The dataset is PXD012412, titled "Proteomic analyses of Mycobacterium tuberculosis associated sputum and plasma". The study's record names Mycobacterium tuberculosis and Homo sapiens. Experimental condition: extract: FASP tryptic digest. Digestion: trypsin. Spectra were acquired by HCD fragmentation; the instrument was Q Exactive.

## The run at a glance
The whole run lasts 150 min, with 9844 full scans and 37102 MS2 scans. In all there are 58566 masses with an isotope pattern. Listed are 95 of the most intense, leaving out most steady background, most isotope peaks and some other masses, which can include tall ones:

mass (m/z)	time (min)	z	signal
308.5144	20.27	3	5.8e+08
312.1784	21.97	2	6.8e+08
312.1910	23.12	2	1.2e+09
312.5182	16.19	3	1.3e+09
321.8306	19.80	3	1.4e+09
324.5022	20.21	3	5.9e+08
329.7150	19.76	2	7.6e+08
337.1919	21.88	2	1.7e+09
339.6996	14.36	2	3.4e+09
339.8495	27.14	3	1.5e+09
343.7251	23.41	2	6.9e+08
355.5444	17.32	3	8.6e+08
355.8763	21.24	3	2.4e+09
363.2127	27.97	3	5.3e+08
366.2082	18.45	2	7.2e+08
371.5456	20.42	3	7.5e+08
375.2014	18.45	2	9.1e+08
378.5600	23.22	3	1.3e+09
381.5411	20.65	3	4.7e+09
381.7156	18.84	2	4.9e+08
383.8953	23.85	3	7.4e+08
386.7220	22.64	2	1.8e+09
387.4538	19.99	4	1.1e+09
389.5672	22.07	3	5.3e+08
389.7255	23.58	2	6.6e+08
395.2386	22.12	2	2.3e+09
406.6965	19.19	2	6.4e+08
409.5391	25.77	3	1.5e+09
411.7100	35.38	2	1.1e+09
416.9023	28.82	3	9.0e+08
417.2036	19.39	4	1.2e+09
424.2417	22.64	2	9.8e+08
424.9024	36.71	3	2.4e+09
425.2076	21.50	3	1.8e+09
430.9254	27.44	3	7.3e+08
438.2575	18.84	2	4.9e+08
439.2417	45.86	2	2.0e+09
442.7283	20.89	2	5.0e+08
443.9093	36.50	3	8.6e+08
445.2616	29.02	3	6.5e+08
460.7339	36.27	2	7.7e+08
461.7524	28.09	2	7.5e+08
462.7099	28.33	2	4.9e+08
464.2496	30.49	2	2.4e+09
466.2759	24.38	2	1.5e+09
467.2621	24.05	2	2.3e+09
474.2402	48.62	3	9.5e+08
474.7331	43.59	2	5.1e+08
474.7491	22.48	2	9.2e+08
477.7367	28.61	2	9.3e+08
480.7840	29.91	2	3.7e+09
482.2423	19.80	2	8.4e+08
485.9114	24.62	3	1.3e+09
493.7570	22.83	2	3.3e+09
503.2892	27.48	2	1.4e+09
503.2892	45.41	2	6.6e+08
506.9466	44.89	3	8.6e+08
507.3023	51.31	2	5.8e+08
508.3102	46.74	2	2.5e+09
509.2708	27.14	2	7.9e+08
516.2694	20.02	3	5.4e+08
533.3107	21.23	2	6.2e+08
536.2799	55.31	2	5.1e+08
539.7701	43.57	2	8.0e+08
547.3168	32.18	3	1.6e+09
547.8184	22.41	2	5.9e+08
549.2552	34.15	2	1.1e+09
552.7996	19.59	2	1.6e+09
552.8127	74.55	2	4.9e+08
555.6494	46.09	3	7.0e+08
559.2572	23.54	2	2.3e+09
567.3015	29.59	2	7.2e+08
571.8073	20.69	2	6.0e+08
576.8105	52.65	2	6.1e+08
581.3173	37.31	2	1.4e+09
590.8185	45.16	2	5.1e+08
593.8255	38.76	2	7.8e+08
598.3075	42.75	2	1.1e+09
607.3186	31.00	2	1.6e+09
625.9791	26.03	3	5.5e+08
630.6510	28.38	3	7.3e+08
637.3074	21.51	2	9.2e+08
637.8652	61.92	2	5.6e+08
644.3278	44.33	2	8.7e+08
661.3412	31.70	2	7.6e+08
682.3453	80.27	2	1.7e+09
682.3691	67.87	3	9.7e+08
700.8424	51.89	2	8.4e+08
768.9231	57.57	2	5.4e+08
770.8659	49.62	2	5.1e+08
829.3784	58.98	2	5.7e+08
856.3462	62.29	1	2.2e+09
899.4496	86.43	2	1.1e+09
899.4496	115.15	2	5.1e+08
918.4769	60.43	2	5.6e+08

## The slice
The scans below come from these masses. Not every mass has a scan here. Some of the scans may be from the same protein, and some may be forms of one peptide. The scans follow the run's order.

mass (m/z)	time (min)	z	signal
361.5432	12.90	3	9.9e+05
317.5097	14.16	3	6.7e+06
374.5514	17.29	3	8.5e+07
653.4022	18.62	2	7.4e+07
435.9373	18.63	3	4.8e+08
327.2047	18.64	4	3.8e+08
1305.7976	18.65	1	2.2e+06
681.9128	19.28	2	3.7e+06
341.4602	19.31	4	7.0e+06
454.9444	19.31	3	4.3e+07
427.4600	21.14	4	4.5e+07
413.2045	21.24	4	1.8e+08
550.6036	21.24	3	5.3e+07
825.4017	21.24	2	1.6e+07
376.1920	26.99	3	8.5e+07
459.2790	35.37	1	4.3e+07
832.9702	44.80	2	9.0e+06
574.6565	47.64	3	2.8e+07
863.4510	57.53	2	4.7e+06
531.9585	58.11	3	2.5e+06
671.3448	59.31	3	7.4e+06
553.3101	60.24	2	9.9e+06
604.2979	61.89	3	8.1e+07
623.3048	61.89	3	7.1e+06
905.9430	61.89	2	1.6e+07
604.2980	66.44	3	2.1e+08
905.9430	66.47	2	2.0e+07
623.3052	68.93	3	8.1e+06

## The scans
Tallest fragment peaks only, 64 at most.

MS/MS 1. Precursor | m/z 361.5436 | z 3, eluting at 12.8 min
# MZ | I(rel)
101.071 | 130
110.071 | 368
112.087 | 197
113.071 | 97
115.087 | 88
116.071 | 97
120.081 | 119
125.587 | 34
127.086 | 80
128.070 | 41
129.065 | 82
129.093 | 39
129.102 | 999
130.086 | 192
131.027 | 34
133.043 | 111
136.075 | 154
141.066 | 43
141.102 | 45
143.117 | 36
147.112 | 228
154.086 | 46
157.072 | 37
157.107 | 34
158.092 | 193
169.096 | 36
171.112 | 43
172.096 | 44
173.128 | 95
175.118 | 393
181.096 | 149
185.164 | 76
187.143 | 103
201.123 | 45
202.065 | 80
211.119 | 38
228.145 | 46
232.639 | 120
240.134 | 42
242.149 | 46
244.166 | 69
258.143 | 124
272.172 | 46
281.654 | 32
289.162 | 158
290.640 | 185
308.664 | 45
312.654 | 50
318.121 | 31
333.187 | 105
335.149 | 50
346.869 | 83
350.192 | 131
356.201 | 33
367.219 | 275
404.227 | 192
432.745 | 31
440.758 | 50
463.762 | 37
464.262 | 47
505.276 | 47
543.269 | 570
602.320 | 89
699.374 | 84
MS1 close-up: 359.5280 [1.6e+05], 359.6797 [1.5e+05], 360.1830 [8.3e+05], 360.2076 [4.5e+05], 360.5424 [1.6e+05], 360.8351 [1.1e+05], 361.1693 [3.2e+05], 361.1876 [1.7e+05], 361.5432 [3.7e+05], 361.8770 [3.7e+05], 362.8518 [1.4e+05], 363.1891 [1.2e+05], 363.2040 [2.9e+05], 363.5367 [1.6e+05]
Peptide call: RARPPTAGTR (confident, 99%)
From: Serine protease 57 (PRSS57, Q6UWY2)
What each peak is:
175.118: y1
367.219: b3-NH3
112.087: R-NH3 immonium
158.092: y1-NH3
404.227: y4
350.192: y7++
232.639: b4-NH3++
333.187: y3
602.320: y6
699.374: y7
505.276: y5
228.145: b2
211.119: b2-NH3
463.762: y9++
157.107: y1-H2O

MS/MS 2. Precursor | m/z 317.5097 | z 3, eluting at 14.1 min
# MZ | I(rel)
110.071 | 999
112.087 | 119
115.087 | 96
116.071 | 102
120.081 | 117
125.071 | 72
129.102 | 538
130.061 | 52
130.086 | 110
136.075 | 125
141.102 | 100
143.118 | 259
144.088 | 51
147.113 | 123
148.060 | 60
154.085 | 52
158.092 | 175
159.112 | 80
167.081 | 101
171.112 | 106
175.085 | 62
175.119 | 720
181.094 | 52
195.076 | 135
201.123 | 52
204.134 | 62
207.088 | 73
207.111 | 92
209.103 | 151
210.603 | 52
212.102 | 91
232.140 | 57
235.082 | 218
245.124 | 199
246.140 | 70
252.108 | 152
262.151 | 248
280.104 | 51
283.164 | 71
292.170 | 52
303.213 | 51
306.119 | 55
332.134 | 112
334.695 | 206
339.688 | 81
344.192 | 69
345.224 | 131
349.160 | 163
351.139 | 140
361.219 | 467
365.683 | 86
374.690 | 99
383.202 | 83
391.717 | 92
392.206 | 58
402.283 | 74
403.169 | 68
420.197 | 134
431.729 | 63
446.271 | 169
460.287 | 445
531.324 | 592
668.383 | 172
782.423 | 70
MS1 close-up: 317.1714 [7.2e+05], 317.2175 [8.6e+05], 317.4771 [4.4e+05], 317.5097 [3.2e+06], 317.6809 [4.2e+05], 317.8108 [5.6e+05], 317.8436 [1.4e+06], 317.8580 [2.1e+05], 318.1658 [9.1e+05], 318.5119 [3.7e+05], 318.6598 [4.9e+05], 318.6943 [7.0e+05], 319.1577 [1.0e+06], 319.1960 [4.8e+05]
Peptide call: APNHAVVSR (confident, 99%)
From: Lactotransferrin (LTF, P02788)
What each peak is:
110.071: H immonium
175.119: y1
531.324: y5
361.219: y3
460.287: y4
143.118: int. AV-CO
262.151: y2
334.695: y6++
245.124: y2-NH3
158.092: y1-NH3
668.383: y6
349.160: int. PNH
252.108: int. NH
209.103: int. HA
420.197: b4
112.087: R-NH3 immonium
171.112: int. AV
141.102: a2
391.717: y7++
212.102: int. PN
383.202: y7-NH3++
782.423: y7
344.192: y3-NH3
403.169: b4-NH3
431.729: y8-NH3++
392.206: a4
210.603: b4++

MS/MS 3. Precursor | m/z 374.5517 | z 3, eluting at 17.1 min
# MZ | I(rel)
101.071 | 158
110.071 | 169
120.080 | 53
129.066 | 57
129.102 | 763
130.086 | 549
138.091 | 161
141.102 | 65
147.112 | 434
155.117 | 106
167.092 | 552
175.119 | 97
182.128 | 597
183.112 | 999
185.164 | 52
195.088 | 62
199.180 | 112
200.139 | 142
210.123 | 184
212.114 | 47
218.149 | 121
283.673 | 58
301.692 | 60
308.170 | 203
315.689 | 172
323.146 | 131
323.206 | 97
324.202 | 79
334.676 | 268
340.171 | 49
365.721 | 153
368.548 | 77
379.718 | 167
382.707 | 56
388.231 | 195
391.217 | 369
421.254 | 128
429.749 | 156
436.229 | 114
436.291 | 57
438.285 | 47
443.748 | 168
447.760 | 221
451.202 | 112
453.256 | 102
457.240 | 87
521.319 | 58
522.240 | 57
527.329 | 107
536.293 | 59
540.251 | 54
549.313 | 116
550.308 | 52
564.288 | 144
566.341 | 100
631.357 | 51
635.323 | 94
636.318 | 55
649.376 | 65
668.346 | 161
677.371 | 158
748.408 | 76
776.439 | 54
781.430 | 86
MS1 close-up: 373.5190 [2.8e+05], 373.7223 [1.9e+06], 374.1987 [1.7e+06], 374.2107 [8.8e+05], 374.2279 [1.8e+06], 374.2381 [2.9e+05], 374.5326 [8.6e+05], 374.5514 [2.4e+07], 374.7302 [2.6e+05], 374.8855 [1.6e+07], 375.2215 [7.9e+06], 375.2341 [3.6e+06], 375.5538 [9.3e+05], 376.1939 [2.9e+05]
Peptide call: QVLLH[Carbamidomethyl]QQAK (likely, 75%)
From: Lactotransferrin (LTF, P02788), if the peptide is right
What each peak is:
129.102: y1-H2O
130.086: y1-NH3
147.112: y1
391.217: y6++
334.676: y5++
447.760: y7++
210.123: b2-H2O
315.689: b5-H2O++
110.071: H immonium
443.748: b7-H2O++
379.718: b6-H2O++
668.346: y5
101.071: a1
564.288: int. LH[Carbamidomethyl]QQ
200.139: a2
421.254: int. LLH[Carbamidomethyl]
218.149: y2
549.313: int. LLH[Carbamidomethyl]Q
436.229: int. LH[Carbamidomethyl]Q
451.202: int. H[Carbamidomethyl]QQ
323.206: b3-H2O
457.240: y4-NH3
781.430: y6
368.548: precursor-H2O+++
522.240: int. H[Carbamidomethyl]QQA
436.291: b4-H2O
382.707: y6-NH3++
776.439: b6
631.357: b5-NH3

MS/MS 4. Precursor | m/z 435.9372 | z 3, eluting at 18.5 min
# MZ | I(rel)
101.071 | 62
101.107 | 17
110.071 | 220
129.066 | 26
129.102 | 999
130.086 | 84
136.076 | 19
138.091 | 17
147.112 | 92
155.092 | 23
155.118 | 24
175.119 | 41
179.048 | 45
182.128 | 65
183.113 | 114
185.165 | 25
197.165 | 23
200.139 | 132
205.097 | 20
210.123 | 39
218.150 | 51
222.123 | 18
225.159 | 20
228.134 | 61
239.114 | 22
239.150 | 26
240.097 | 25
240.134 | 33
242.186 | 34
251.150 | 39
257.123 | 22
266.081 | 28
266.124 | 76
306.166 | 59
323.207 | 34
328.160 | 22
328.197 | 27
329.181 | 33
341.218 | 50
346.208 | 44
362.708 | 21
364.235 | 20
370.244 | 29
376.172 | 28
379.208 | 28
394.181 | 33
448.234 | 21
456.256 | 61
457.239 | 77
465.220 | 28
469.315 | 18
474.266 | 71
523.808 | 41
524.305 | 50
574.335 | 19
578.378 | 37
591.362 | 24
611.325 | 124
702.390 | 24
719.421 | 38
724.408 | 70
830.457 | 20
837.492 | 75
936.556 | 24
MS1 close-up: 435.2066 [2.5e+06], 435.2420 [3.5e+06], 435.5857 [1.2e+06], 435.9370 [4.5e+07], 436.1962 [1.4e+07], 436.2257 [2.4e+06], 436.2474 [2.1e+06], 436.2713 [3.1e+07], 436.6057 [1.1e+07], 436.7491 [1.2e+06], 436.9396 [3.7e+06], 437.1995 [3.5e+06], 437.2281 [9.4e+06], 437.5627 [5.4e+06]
Peptide call: LKQVLLHQQAK (confident, 99%)
From: Lactotransferrin (LTF, P02788)
What each peak is:
129.102: y1-H2O
110.071: H immonium
200.139: y2-H2O
611.325: y5
147.112: y1
130.086: y1-NH3
457.239: y4-NH3
837.492: y7
474.266: y4
724.408: y6
101.071: Q immonium
456.256: y4-H2O
306.166: y5++
218.150: y2
524.305: y9-NH3++
341.218: int. QVL
346.208: y3
242.186: b2
394.181: int. HQQ
329.181: y3-NH3
370.244: b3
379.208: int. LHQ
465.220: int. HQQA
328.197: y3-H2O
936.556: y8
328.160: int. QQA
362.708: y6++
225.159: b2-NH3
364.235: int. LLH
469.315: b4
101.107: K immonium

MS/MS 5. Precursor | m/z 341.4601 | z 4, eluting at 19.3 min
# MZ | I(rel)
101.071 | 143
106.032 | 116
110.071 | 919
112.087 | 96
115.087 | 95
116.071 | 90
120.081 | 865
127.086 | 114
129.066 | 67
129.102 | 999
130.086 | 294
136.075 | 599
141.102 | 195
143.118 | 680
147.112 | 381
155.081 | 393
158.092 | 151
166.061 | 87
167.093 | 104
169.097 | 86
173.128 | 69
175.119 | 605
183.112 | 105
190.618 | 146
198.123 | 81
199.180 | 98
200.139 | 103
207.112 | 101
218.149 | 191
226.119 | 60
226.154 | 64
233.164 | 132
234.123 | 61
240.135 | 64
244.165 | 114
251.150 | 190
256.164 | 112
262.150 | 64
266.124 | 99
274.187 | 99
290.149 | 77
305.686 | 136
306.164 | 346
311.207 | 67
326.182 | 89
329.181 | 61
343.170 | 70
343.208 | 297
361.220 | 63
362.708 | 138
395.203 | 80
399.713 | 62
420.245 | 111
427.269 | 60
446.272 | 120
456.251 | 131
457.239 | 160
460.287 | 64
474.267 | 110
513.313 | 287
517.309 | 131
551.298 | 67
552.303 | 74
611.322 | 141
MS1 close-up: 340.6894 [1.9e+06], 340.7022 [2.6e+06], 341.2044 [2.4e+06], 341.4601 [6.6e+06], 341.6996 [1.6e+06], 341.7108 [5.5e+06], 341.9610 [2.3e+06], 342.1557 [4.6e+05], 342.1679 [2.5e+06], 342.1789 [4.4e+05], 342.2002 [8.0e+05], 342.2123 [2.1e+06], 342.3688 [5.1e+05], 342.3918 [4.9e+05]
Compared with scan 4, this peptide measures about 57.02 Da heavier. The peaks in common include scan 4's y1, y2, y4, y5, y5++ and y6++. Shifted by that mass: scan 4's b3 to 427.269.
Peptide call: [Carbamidomethyl]-LKQVLLHQQAK (likely, 65%); alternatively LK[Carbamidomethyl]QVLLHQQAK (unlikely, 5%)
These differ only in where the modification sits.
From: Lactotransferrin (LTF, P02788), if the peptide is right
What each peak is, assuming the first:
129.102: y1-H2O
110.071: H immonium
143.118: a1
147.112: y1
306.164: y5++
130.086: y1-NH3
141.102: b2-H2O++
218.149: y2
457.239: y4-NH3
101.071: Q immonium
611.322: y5
362.708: y6++
474.267: y4
200.139: y2-H2O
311.207: b5-H2O++
329.181: y3-NH3
427.269: b3

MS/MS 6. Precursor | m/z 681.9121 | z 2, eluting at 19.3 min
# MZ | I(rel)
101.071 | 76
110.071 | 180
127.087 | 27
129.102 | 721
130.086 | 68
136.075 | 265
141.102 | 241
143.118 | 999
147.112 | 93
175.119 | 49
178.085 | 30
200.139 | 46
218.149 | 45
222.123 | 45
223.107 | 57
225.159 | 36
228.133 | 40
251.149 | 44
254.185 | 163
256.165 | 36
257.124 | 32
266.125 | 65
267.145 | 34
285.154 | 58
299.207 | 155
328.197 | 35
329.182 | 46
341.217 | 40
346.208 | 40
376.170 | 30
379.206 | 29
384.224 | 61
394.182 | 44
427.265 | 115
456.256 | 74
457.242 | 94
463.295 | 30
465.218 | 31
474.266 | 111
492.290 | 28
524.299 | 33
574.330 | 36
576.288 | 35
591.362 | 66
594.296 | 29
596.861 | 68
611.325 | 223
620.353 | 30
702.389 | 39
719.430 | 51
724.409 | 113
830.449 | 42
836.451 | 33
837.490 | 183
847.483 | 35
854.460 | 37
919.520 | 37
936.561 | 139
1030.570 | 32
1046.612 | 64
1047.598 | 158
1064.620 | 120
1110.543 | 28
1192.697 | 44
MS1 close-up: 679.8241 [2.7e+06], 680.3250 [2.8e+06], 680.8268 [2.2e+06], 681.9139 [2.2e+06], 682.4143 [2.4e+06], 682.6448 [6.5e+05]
Relative to scan 4, the neutral mass is about 57.02 Da heavier. The peaks in common include that scan's y1, y2, y3, y4, y5, y6, y7 and y8. Moved by the same mass: that scan's b2 to 299.207, b3 to 427.265.
Peptide call: [Carbamidomethyl]-LKQVLLHQQAK (probable, 85%)
From: Lactotransferrin (LTF, P02788)
What each peak is:
143.118: a1
129.102: y1-H2O
611.325: y5
837.490: y7
110.071: H immonium
1047.598: y9-NH3
299.207: b2
936.561: y8
1064.620: y9
427.265: b3
724.409: y6
474.266: y4
457.242: y4-NH3
147.112: y1
101.071: Q immonium
456.256: y4-H2O
596.861: y10++
130.086: y1-NH3
266.125: int. HQ
329.182: y3-NH3
200.139: y2-H2O
218.149: y2
394.182: int. HQQ
251.149: int. LH
341.217: int. QVL
346.208: y3
228.133: int. QV
328.197: y3-H2O
524.299: y9-NH3++
257.124: int. QQ
465.218: int. HQQA
594.296: y5-NH3
379.206: int. LHQ
492.290: int. LLHQ

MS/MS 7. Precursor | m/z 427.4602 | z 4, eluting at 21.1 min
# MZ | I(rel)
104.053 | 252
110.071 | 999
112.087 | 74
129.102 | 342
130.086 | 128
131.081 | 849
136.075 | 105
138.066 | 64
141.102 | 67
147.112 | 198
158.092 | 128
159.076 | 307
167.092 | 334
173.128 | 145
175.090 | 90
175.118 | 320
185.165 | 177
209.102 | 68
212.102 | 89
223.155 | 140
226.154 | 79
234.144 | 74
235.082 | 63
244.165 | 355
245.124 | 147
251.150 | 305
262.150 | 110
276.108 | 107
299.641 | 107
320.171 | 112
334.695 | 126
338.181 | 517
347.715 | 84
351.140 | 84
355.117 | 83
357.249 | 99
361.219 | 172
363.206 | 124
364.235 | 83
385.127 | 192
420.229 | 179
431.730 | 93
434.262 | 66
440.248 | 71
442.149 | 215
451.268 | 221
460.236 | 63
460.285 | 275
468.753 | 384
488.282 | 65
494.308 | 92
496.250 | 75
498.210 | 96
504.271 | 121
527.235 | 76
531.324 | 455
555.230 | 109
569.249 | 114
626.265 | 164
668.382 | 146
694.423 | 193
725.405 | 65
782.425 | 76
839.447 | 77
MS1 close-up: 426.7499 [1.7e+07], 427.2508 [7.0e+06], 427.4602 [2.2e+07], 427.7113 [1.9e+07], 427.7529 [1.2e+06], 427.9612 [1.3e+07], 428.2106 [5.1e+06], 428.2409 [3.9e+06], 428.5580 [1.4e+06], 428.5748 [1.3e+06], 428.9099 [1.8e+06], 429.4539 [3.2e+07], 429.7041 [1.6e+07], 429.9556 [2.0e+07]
Peptide call: not identified

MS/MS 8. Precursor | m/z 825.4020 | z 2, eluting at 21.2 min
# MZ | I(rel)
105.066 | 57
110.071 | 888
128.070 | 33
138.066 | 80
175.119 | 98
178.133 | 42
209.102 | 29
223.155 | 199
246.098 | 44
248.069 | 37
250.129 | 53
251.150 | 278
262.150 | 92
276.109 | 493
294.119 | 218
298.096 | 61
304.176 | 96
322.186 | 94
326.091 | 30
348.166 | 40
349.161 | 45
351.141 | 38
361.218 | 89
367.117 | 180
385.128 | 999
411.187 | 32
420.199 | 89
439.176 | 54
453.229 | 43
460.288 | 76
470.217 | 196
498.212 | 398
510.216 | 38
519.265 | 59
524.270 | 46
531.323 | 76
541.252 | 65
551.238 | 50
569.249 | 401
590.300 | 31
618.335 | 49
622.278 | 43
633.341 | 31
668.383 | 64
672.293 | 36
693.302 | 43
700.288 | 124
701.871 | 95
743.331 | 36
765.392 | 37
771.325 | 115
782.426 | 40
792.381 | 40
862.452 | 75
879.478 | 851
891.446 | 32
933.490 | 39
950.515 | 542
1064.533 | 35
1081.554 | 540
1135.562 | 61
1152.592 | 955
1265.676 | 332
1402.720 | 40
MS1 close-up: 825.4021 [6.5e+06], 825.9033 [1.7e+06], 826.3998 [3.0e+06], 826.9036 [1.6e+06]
Compared with scan 2, the neutral mass is about 699.28 Da heavier. Recurring here: scan 2's y1, y2, y3, y4, y5, y6 and y7.
Peptide call: SC[Carbamidomethyl]HLAMAPNHAVVSR (confident, 99%)
From: Lactotransferrin (LTF, P02788)
What each peak is:
385.128: b3
1152.592: y11
110.071: H immonium
879.478: y8
950.515: y9
1081.554: y10
569.249: b5
498.212: b4
1265.676: y12
251.150: int. HL
223.155: int. HL-CO
470.217: a4
367.117: b3-H2O
700.288: b6
771.325: b7
175.119: y1
701.871: y13++
322.186: int. HLA
262.150: y2
361.218: y3
420.199: int. APNH
460.288: y4
531.323: y5
862.452: y8-NH3
541.252: a5
668.383: y6
1135.562: y11-NH3
298.096: int. C[Carbamidomethyl]H
519.265: int. PNHAV
551.238: b5-H2O
618.335: int. PNHAVV
349.161: int. PNH
453.229: int. HLAM
782.426: y7
933.490: y9-NH3
248.069: b2
765.392: y7-NH3
672.293: a6
743.331: a7
1064.533: y10-NH3
633.341: y12++
209.102: int. HA

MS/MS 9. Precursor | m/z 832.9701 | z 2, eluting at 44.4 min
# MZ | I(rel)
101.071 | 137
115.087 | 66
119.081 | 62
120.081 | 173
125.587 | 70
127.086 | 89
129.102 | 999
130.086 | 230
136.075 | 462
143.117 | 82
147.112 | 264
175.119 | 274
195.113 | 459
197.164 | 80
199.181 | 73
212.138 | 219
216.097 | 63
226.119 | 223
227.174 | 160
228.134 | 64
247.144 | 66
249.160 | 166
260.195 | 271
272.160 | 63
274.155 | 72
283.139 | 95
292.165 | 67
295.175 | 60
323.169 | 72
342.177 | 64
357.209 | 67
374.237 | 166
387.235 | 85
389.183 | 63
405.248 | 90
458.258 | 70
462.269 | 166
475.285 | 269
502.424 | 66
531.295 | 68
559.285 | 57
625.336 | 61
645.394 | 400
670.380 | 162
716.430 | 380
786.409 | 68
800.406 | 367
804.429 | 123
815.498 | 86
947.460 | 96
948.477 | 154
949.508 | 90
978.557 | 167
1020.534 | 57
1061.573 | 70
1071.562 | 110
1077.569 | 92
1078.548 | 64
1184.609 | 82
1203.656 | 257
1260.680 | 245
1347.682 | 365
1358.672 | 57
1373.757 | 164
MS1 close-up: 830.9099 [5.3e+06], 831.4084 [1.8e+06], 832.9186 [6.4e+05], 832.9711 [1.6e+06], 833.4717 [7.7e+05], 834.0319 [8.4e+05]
Peptide call: KYLGPQYVAGITNLK (confident, 99%)
From: Lactotransferrin (LTF, P02788)
What each peak is:
129.102: y1-H2O
136.075: Y immonium
645.394: y6
716.430: y7
260.195: y2
475.285: y4
147.112: y1
1203.656: y11
1260.680: y12
130.086: y1-NH3
226.119: int. PQ
978.557: y9
462.269: b4
374.237: y3
1373.757: y13
101.071: Q immonium
283.139: int. GPQ
1077.569: b10
405.248: b3
949.508: b8
815.498: y8
387.235: b3-H2O
274.155: b2-H2O
458.258: y4-NH3
292.165: b2
357.209: y3-NH3
228.134: int. NL
389.183: int. PQY
216.097: int. TN
272.160: int. GIT
1020.534: b9
559.285: int. PQYVA

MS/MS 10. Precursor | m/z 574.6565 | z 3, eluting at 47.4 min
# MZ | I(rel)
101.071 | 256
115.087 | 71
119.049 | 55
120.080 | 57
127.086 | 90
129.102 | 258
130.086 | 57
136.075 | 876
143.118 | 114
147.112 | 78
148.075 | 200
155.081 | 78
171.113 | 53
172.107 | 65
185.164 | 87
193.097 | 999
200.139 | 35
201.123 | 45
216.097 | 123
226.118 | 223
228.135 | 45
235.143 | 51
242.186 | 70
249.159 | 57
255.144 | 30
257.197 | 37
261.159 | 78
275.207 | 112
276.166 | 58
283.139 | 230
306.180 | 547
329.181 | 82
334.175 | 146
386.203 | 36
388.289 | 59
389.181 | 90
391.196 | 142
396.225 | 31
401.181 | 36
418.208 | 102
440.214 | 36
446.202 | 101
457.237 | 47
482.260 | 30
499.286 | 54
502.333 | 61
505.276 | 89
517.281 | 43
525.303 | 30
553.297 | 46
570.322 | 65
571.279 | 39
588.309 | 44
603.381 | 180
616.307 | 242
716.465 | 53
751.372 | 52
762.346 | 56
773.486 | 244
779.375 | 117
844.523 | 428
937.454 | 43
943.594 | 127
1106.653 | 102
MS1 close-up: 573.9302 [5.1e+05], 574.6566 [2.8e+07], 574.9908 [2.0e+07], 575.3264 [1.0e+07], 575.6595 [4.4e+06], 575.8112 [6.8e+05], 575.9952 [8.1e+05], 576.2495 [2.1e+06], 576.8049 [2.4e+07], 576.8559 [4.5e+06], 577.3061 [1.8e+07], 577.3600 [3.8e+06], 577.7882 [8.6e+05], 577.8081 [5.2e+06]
Peptide call: [Carbamidomethyl]-YLGPQYVAGITNLKK (likely, 75%)
From: Lactotransferrin (LTF, P02788), if the peptide is right
What each peak is:
193.097: a1
136.075: Y immonium
306.180: a2
844.523: y8
129.102: y1-H2O
101.071: Q immonium
773.486: y7
616.307: b5
283.139: int. GPQ
226.118: int. PQ
603.381: y5
334.175: b2
391.196: b3
943.594: y9
216.097: int. TN
779.375: b6
143.118: int. LG-CO
275.207: y2
1106.653: y10
446.202: int. GPQY
127.086: int. GP-CO
389.181: int. PQY
329.181: int. ITN
147.112: y1
155.081: int. GP
242.186: int. LK
502.333: y4
388.289: y3
130.086: y1-NH3
762.346: b6-NH3
171.113: int. LG
716.465: y6
751.372: a6
228.135: int. NL
588.309: a5
257.197: y2-H2O
386.203: int. GITN
200.139: int. NL-CO
396.225: int. LGPQ

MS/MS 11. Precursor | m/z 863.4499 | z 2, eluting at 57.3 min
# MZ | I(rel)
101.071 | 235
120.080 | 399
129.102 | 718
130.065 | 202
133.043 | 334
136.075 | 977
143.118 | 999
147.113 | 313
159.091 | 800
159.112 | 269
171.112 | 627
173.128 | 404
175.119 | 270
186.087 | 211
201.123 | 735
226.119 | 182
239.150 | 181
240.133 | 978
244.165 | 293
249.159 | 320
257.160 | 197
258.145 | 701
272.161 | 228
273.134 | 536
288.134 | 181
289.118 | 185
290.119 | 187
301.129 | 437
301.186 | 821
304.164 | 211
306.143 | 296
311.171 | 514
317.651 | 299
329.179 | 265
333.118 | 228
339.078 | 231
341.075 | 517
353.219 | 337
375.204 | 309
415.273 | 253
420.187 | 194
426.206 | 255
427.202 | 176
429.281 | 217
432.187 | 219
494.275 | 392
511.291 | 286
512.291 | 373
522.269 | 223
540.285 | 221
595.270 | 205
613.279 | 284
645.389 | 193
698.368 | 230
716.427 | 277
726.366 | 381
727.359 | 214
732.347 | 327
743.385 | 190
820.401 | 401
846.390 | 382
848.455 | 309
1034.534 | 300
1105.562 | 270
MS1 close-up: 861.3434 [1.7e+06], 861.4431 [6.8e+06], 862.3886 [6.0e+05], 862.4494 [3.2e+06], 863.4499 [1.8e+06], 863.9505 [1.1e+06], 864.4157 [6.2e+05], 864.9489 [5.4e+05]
Peptide call: GISSYLAWYQQKPGK (confident, 99%)
From: Immunoglobulin kappa variable 1-8 (IGKV1-8, A0A0C4DH67) (or a close relative)
What each peak is:
143.118: a2
240.133: b3-H2O
136.075: Y immonium
301.186: y3
159.091: W immonium
129.102: y1-H2O
258.145: b3
171.112: b2
726.366: y12-NH3++
147.113: y1
848.455: y7
1034.534: y8
1105.562: y9
101.071: Q immonium
429.281: y4
420.187: int. YQQ

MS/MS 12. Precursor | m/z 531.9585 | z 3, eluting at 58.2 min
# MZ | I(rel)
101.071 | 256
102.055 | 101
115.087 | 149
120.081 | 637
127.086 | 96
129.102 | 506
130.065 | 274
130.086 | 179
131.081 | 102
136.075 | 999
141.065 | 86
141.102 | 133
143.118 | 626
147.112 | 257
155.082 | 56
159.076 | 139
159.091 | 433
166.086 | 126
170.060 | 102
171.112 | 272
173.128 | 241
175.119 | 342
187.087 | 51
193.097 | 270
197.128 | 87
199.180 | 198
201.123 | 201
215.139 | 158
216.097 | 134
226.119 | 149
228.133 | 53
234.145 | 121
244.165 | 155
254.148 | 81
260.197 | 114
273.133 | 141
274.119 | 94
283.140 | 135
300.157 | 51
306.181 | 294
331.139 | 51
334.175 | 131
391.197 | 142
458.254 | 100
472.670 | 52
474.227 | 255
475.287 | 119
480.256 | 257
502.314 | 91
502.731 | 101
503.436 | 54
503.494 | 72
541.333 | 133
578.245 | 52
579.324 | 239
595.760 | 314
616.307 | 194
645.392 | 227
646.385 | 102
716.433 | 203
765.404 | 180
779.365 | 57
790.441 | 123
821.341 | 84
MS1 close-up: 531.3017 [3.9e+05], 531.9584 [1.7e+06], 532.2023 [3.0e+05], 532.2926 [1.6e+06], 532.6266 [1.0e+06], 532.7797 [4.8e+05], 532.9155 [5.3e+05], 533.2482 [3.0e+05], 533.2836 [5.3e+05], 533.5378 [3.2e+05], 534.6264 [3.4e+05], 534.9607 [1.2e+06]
Against scan 9, the neutral mass is about 71.07 Da lighter. Shared peaks include scan 9's y1, y2, y4, y6 and y7. Shifted by that mass: that scan's b3 to 334.175 (b2 here), b4 to 391.197 (b3 here).
Peptide call: [Carbamidomethyl]-YLGPQYVAGITNLK (likely, 75%)
From: Lactotransferrin (LTF, P02788), if the peptide is right
What each peak is:
136.075: Y immonium
129.102: y1-H2O
306.181: a2
193.097: a1
147.112: y1
101.071: Q immonium
645.392: y6
716.433: y7
616.307: b5
130.086: y1-NH3
391.197: b3
283.140: int. GPQ
334.175: b2
475.287: y4
260.197: y2
779.365: b6
228.133: int. VAG

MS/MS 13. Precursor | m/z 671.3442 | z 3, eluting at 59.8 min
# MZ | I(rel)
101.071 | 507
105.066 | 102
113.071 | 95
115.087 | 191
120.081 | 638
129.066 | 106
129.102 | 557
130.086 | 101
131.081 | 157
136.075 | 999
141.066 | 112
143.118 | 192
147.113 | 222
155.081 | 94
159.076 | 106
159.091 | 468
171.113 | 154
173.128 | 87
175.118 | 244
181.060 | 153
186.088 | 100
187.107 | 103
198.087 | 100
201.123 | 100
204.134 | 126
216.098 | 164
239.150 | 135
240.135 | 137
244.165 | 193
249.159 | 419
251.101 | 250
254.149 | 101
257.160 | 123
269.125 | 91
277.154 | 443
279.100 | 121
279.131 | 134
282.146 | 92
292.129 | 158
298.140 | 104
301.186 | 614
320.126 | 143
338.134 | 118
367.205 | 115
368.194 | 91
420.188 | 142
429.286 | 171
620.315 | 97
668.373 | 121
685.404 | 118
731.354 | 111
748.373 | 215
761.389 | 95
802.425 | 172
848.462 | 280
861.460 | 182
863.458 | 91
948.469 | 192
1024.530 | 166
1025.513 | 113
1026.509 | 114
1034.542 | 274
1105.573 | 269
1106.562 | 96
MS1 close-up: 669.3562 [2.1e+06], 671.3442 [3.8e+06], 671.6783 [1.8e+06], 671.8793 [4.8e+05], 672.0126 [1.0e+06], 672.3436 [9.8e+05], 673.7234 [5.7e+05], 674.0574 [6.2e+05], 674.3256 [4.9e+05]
Relative to scan 11, the neutral mass is about 286.13 Da heavier. Shared peaks include scan 11's y1, y3, y4, y7, y8 and y9.
Peptide call: ASQGISSYLAWYQQKPGK (confident, 99%)
From: Immunoglobulin kappa variable 1-8 (IGKV1-8, A0A0C4DH67) (or a close relative)
What each peak is:
136.075: Y immonium
301.186: y3
129.102: y1-H2O
101.071: Q immonium
159.091: W immonium
848.462: y7
1034.542: y8
1105.573: y9
147.113: y1
429.286: y4
131.081: a2
320.126: int. SSY-H2O
420.188: int. YQQ
204.134: y2
668.373: y6-NH3
685.404: y6
338.134: int. SSY
141.066: b2-H2O
159.076: b2
187.107: y2-NH3
130.086: y1-NH3
269.125: b3-H2O
863.458: y15++

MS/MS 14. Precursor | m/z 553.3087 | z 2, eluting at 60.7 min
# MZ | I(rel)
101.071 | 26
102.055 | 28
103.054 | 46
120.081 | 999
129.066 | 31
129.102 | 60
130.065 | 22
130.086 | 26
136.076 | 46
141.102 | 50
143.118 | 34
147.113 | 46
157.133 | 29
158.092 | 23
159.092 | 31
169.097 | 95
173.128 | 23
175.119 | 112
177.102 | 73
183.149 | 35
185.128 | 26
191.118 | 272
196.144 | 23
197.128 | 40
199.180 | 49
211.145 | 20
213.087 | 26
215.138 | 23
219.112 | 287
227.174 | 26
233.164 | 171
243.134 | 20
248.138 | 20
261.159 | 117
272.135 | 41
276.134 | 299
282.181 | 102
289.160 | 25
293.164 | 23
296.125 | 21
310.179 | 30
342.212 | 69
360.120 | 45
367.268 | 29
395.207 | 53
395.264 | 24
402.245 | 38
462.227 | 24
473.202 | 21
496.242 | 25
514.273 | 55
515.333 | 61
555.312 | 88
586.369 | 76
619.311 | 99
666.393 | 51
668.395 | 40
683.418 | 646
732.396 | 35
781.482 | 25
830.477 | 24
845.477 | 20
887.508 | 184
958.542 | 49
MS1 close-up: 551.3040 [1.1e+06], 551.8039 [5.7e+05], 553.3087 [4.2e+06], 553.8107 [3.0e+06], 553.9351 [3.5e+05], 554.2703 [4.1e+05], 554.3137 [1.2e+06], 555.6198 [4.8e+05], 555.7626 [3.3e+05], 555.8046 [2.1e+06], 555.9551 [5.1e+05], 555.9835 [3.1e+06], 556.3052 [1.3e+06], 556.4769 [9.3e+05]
Peptide call: FAGFPALINR (confident, 99%)
From: Maltase-glucoamylase (MGAM, O43451)
What each peak is:
120.081: F immonium
683.418: y6
276.134: b3
219.112: b2
191.118: a2
887.508: y8
175.119: y1
282.181: int. PAL
169.097: int. PA
586.369: y5
342.212: y6++
515.333: y4
666.393: y6-NH3
141.102: int. PA-CO
958.542: y9
199.180: int. LI-CO
272.135: y2-NH3
402.245: y3
129.066: int. AG
157.133: int. AL-CO
227.174: int. LI
101.071: int. AG-CO
185.128: int. AL
289.160: y2
395.264: int. PALI
158.092: y1-NH3
248.138: a3

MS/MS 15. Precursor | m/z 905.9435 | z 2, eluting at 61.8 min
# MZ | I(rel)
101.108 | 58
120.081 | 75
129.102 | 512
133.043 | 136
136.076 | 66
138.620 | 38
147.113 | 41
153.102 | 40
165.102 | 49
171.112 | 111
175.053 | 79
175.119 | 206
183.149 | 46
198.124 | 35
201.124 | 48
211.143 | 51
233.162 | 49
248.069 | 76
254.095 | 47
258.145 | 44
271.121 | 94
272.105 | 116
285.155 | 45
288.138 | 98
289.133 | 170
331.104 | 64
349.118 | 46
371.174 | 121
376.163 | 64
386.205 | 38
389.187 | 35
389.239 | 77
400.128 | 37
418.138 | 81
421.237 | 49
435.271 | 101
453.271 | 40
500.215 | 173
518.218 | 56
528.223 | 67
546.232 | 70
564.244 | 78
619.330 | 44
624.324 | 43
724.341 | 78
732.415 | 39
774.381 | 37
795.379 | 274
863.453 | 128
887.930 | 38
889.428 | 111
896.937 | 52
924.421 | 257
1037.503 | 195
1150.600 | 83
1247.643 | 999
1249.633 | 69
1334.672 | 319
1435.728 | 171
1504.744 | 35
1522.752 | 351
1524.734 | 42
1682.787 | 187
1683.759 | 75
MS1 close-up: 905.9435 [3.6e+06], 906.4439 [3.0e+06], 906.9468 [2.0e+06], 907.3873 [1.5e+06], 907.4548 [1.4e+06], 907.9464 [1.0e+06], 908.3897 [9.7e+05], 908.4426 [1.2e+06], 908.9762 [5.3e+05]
Peptide call: KC[Carbamidomethyl]STSPLLEAC[Carbamidomethyl]EFLR (confident, 99%)
From: Lactotransferrin (LTF, P02788)
What each peak is:
1247.643: y10
1522.752: y13
1334.672: y11
795.379: y6
924.421: y7
175.119: y1
1037.503: y8
1682.787: y14
1435.728: y12
289.133: b2
133.043: C(cam) immonium
272.105: b2-NH3
435.271: y3
271.121: b2-H2O
1150.600: y9
724.341: y5
564.244: b5
248.069: int. C[Carbamidomethyl]S
120.081: F immonium
546.232: b5-H2O
331.104: int. C[Carbamidomethyl]ST-H2O
376.163: b3
101.108: a1
896.937: precursor-H2O++
211.143: int. PL
183.149: int. PL-CO
349.118: int. C[Carbamidomethyl]ST
624.324: y10++
453.271: int. PLLE
774.381: b7
1504.744: y13-H2O

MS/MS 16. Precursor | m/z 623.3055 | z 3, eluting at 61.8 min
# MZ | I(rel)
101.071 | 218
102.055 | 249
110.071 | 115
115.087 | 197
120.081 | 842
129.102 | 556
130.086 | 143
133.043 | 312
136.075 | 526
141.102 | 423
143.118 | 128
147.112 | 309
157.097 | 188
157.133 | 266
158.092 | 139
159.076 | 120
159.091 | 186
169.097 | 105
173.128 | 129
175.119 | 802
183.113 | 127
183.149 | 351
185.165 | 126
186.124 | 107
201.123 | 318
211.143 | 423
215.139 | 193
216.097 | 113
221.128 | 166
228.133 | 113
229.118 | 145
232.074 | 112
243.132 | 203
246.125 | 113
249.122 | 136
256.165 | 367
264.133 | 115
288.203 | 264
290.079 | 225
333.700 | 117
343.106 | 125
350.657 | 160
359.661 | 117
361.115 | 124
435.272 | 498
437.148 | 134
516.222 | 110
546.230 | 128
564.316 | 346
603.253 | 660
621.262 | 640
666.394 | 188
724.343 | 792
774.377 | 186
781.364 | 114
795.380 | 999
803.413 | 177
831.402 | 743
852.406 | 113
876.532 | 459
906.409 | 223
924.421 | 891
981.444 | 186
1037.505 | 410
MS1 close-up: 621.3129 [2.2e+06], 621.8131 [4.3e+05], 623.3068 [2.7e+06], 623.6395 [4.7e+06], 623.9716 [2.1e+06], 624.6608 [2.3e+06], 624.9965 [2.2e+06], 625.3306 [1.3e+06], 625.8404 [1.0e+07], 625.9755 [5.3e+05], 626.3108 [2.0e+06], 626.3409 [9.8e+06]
Relative to scan 15, this peptide measures about 57.02 Da heavier. The peaks in common include scan 15's y1, y3, y5, y6, y7 and y8. Moved by the same mass: that scan's b5 to 621.262, b7 to 831.402.
Peptide call: [Carbamidomethyl]-KC[Carbamidomethyl]STSPLLEAC[Carbamidomethyl]EFLR (probable, 85%)
From: Lactotransferrin (LTF, P02788)
What each peak is:
795.380: y6
924.421: y7
120.081: F immonium
175.119: y1
724.343: y5
831.402: b7
603.253: b5-H2O
621.262: b5
435.272: y3
211.143: int. PL
1037.505: y8
183.149: int. PL-CO
564.316: y4
133.043: C(cam) immonium
288.203: y2
102.055: E immonium
290.079: int. C[Carbamidomethyl]E
906.409: y7-H2O
243.132: int. LE
215.139: int. LE-CO
350.657: b6-H2O++
158.092: y1-NH3
437.148: int. C[Carbamidomethyl]EF
343.106: int. EAC[Carbamidomethyl]-H2O
361.115: int. EAC[Carbamidomethyl]
359.661: b6++
232.074: int. AC[Carbamidomethyl]
516.222: b4-H2O
186.124: b1

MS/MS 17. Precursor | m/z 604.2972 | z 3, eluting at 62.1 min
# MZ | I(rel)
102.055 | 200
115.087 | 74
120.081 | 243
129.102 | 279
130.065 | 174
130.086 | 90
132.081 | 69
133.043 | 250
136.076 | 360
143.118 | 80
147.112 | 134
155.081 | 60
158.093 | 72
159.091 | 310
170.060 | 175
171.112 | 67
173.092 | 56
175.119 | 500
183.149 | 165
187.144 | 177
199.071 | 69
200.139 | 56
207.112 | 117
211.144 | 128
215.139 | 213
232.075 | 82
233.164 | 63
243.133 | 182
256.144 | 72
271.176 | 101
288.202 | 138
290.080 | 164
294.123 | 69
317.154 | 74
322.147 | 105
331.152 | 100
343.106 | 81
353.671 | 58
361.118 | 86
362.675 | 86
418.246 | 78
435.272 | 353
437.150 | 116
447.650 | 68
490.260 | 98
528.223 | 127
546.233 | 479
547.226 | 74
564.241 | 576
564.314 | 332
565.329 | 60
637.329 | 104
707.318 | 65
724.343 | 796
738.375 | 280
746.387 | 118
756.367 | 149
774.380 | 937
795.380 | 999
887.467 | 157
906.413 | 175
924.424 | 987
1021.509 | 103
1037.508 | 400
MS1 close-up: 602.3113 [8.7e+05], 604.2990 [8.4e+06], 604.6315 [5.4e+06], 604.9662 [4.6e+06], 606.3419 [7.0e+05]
The same neutral mass as scan 15, at another charge and at about the same time. The peaks in common include scan 15's b5, b7, y1, y3, y5, y6, y7 and y8.
Peptide call: KC[Carbamidomethyl]STSPLLEAC[Carbamidomethyl]EFLR (confident, 99%)
From: Lactotransferrin (LTF, P02788)
What each peak is:
795.380: y6
924.424: y7
774.380: b7
724.343: y5
564.241: b5
175.119: y1
546.233: b5-H2O
1037.508: y8
435.272: y3
564.314: y4
133.043: C(cam) immonium
120.081: F immonium
215.139: int. LE-CO
102.055: E immonium
243.133: int. LE
906.413: y7-H2O
183.149: int. PL-CO
290.080: int. C[Carbamidomethyl]E
887.467: b8
756.367: b7-H2O
288.202: y2
211.144: int. PL
746.387: a7
437.150: int. C[Carbamidomethyl]EF
322.147: b6-H2O++
271.176: y2-NH3
331.152: b6++
362.675: y5++
361.118: int. EAC[Carbamidomethyl]
232.075: int. AC[Carbamidomethyl]
343.106: int. EAC[Carbamidomethyl]-H2O
418.246: y3-NH3
158.093: y1-NH3
707.318: y5-NH3
353.671: y5-H2O++

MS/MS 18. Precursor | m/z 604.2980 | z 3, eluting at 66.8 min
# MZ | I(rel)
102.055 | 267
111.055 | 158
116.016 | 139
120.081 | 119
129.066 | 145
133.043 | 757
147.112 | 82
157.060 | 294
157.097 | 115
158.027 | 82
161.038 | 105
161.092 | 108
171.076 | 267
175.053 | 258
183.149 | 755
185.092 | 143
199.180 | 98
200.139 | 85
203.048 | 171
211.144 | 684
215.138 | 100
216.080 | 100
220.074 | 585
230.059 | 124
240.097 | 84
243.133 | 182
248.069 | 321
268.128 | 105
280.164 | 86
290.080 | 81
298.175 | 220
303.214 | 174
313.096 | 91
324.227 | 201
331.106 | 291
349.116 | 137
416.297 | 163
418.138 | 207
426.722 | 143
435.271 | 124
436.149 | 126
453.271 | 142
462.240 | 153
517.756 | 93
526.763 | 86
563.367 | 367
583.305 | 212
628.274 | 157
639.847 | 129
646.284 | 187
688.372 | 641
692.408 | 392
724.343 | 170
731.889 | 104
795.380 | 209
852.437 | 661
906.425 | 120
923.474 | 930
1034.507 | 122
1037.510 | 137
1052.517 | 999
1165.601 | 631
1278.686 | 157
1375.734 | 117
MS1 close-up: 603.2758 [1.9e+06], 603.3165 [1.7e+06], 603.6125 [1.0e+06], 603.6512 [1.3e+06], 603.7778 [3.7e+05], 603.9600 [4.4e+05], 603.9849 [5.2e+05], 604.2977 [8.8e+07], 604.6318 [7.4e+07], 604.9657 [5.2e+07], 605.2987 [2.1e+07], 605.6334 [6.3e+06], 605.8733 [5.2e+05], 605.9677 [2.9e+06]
Peptide call: C[Carbamidomethyl]STSPLLEAC[Carbamidomethyl]EFLRK (confident, 99%)
From: Lactotransferrin (LTF, P02788)
What each peak is:
1052.517: y8
923.474: y7
133.043: a1
183.149: int. PL-CO
211.144: int. PL
852.437: y6
688.372: y11++
1165.601: y9
220.074: a2
692.408: y5
563.367: y4
248.069: b2
331.106: b3-H2O
102.055: E immonium
298.175: int. SPL
583.305: y9++
418.138: b4-H2O
324.227: int. PLL
646.284: b6
243.133: int. LE
303.214: y2
416.297: y3
1278.686: y10
628.274: b6-H2O
462.240: y7++
185.092: int. SP
426.722: y6++
453.271: int. PLLE
349.116: b3
639.847: y10++
436.149: b4
230.059: b2-H2O
1034.507: y8-H2O
120.081: F immonium
1375.734: y11
157.097: int. SP-CO
731.889: y12++
215.138: int. LE-CO
517.756: y8-H2O++
280.164: int. SPL-H2O
526.763: y8++
200.139: y3-NH3++
147.112: y1
290.080: int. C[Carbamidomethyl]E

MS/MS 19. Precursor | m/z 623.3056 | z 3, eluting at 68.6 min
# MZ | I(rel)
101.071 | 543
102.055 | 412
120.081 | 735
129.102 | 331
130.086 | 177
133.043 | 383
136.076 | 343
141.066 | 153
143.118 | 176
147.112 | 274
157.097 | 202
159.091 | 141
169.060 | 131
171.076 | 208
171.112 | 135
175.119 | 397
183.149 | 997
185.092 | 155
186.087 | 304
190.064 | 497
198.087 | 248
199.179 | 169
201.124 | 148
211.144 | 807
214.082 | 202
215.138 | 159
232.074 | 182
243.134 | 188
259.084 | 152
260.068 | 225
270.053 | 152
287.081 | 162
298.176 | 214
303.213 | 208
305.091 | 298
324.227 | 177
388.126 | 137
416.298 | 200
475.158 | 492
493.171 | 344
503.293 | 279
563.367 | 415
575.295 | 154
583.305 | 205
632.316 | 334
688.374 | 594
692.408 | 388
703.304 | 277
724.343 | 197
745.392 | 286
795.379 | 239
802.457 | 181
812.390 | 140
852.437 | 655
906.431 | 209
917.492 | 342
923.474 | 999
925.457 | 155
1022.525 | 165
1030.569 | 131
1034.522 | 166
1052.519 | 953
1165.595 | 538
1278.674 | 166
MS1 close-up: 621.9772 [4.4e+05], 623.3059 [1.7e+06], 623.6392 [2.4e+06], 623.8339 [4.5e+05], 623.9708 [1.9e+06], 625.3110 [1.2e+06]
Against scan 18, this peptide measures about 57.02 Da heavier. Shared peaks include scan 18's y5, y6, y7, y8, y9, y9++, y10 and y11++. Shifted by that mass: scan 18's b2 to 305.091, b4 to 493.171, b6 to 703.304.
Peptide call: [Carbamidomethyl]-C[Carbamidomethyl]STSPLLEAC[Carbamidomethyl]EFLRK (likely, 75%)
From: Lactotransferrin (LTF, P02788), if the peptide is right
What each peak is:
923.474: y7
183.149: int. PL-CO
1052.519: y8
211.144: int. PL
120.081: F immonium
852.437: y6
688.374: y11++
1165.595: y9
190.064: a1
475.158: b4-H2O
563.367: y4
102.055: E immonium
692.408: y5
133.043: C(cam) immonium
493.171: b4
129.102: y1-H2O
305.091: b2
703.304: b6
147.112: y1
298.176: int. SPL
303.213: y2
583.305: y9++
157.097: int. SP-CO
416.298: y3
243.134: int. LE
232.074: int. AC[Carbamidomethyl]
130.086: y1-NH3
324.227: int. PLL
1278.674: y10
287.081: b2-H2O
215.138: int. LE-CO
185.092: int. SP
388.126: b3-H2O

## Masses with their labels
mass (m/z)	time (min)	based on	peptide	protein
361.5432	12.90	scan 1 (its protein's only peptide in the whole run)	RARPPTAGTR	PRSS57 (rests on one peptide)
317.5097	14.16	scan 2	APNHAVVSR	LTF
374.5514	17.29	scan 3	QVLLH[Carbamidomethyl]QQAK (uncertain)	LTF, if the peptide is right
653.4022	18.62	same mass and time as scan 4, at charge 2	LKQVLLHQQAK	LTF
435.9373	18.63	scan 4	LKQVLLHQQAK	LTF
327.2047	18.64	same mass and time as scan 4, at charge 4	LKQVLLHQQAK	LTF
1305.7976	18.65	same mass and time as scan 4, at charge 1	LKQVLLHQQAK	LTF
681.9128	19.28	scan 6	[Carbamidomethyl]-LKQVLLHQQAK	LTF
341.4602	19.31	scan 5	[Carbamidomethyl]-LKQVLLHQQAK (uncertain)	LTF, if the peptide is right
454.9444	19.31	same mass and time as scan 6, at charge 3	[Carbamidomethyl]-LKQVLLHQQAK	LTF
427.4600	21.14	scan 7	unassigned	-
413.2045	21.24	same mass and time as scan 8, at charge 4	SC[Carbamidomethyl]HLAMAPNHAVVSR	LTF
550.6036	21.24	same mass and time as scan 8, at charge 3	SC[Carbamidomethyl]HLAMAPNHAVVSR	LTF
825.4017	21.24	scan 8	SC[Carbamidomethyl]HLAMAPNHAVVSR	LTF
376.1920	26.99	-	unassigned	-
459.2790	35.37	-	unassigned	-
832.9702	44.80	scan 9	KYLGPQYVAGITNLK	LTF
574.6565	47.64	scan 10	[Carbamidomethyl]-YLGPQYVAGITNLKK (uncertain)	LTF, if the peptide is right
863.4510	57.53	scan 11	GISSYLAWYQQKPGK	IGKV1-8 (or a close relative)
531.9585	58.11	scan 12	[Carbamidomethyl]-YLGPQYVAGITNLK (uncertain)	LTF, if the peptide is right
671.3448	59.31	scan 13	ASQGISSYLAWYQQKPGK	IGKV1-8 (or a close relative)
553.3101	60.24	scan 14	FAGFPALINR	MGAM
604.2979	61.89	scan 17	KC[Carbamidomethyl]STSPLLEAC[Carbamidomethyl]EFLR	LTF
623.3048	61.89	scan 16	[Carbamidomethyl]-KC[Carbamidomethyl]STSPLLEAC[Carbamidomethyl]EFLR	LTF
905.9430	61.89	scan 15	KC[Carbamidomethyl]STSPLLEAC[Carbamidomethyl]EFLR	LTF
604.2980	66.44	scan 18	C[Carbamidomethyl]STSPLLEAC[Carbamidomethyl]EFLRK	LTF
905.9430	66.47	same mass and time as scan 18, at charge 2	C[Carbamidomethyl]STSPLLEAC[Carbamidomethyl]EFLRK	LTF
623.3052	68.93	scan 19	[Carbamidomethyl]-C[Carbamidomethyl]STSPLLEAC[Carbamidomethyl]EFLRK (uncertain)	LTF, if the peptide is right

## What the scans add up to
- Scans 2, 4, 6, 8, 9, 15, 16, 17 and 18: 6 peptides of Lactotransferrin (LTF, P02788). These scans cover residues 607-621, 628-638 and 680-710 of its 710 residues. Scans 3, 5, 10, 12 and 19 may belong here too.
- Scans 11 and 13: 2 peptides of Immunoglobulin kappa variable 1-8 (IGKV1-8, A0A0C4DH67). These scans cover residues 45-62 of its 115 residues. Each could also come from a close relative.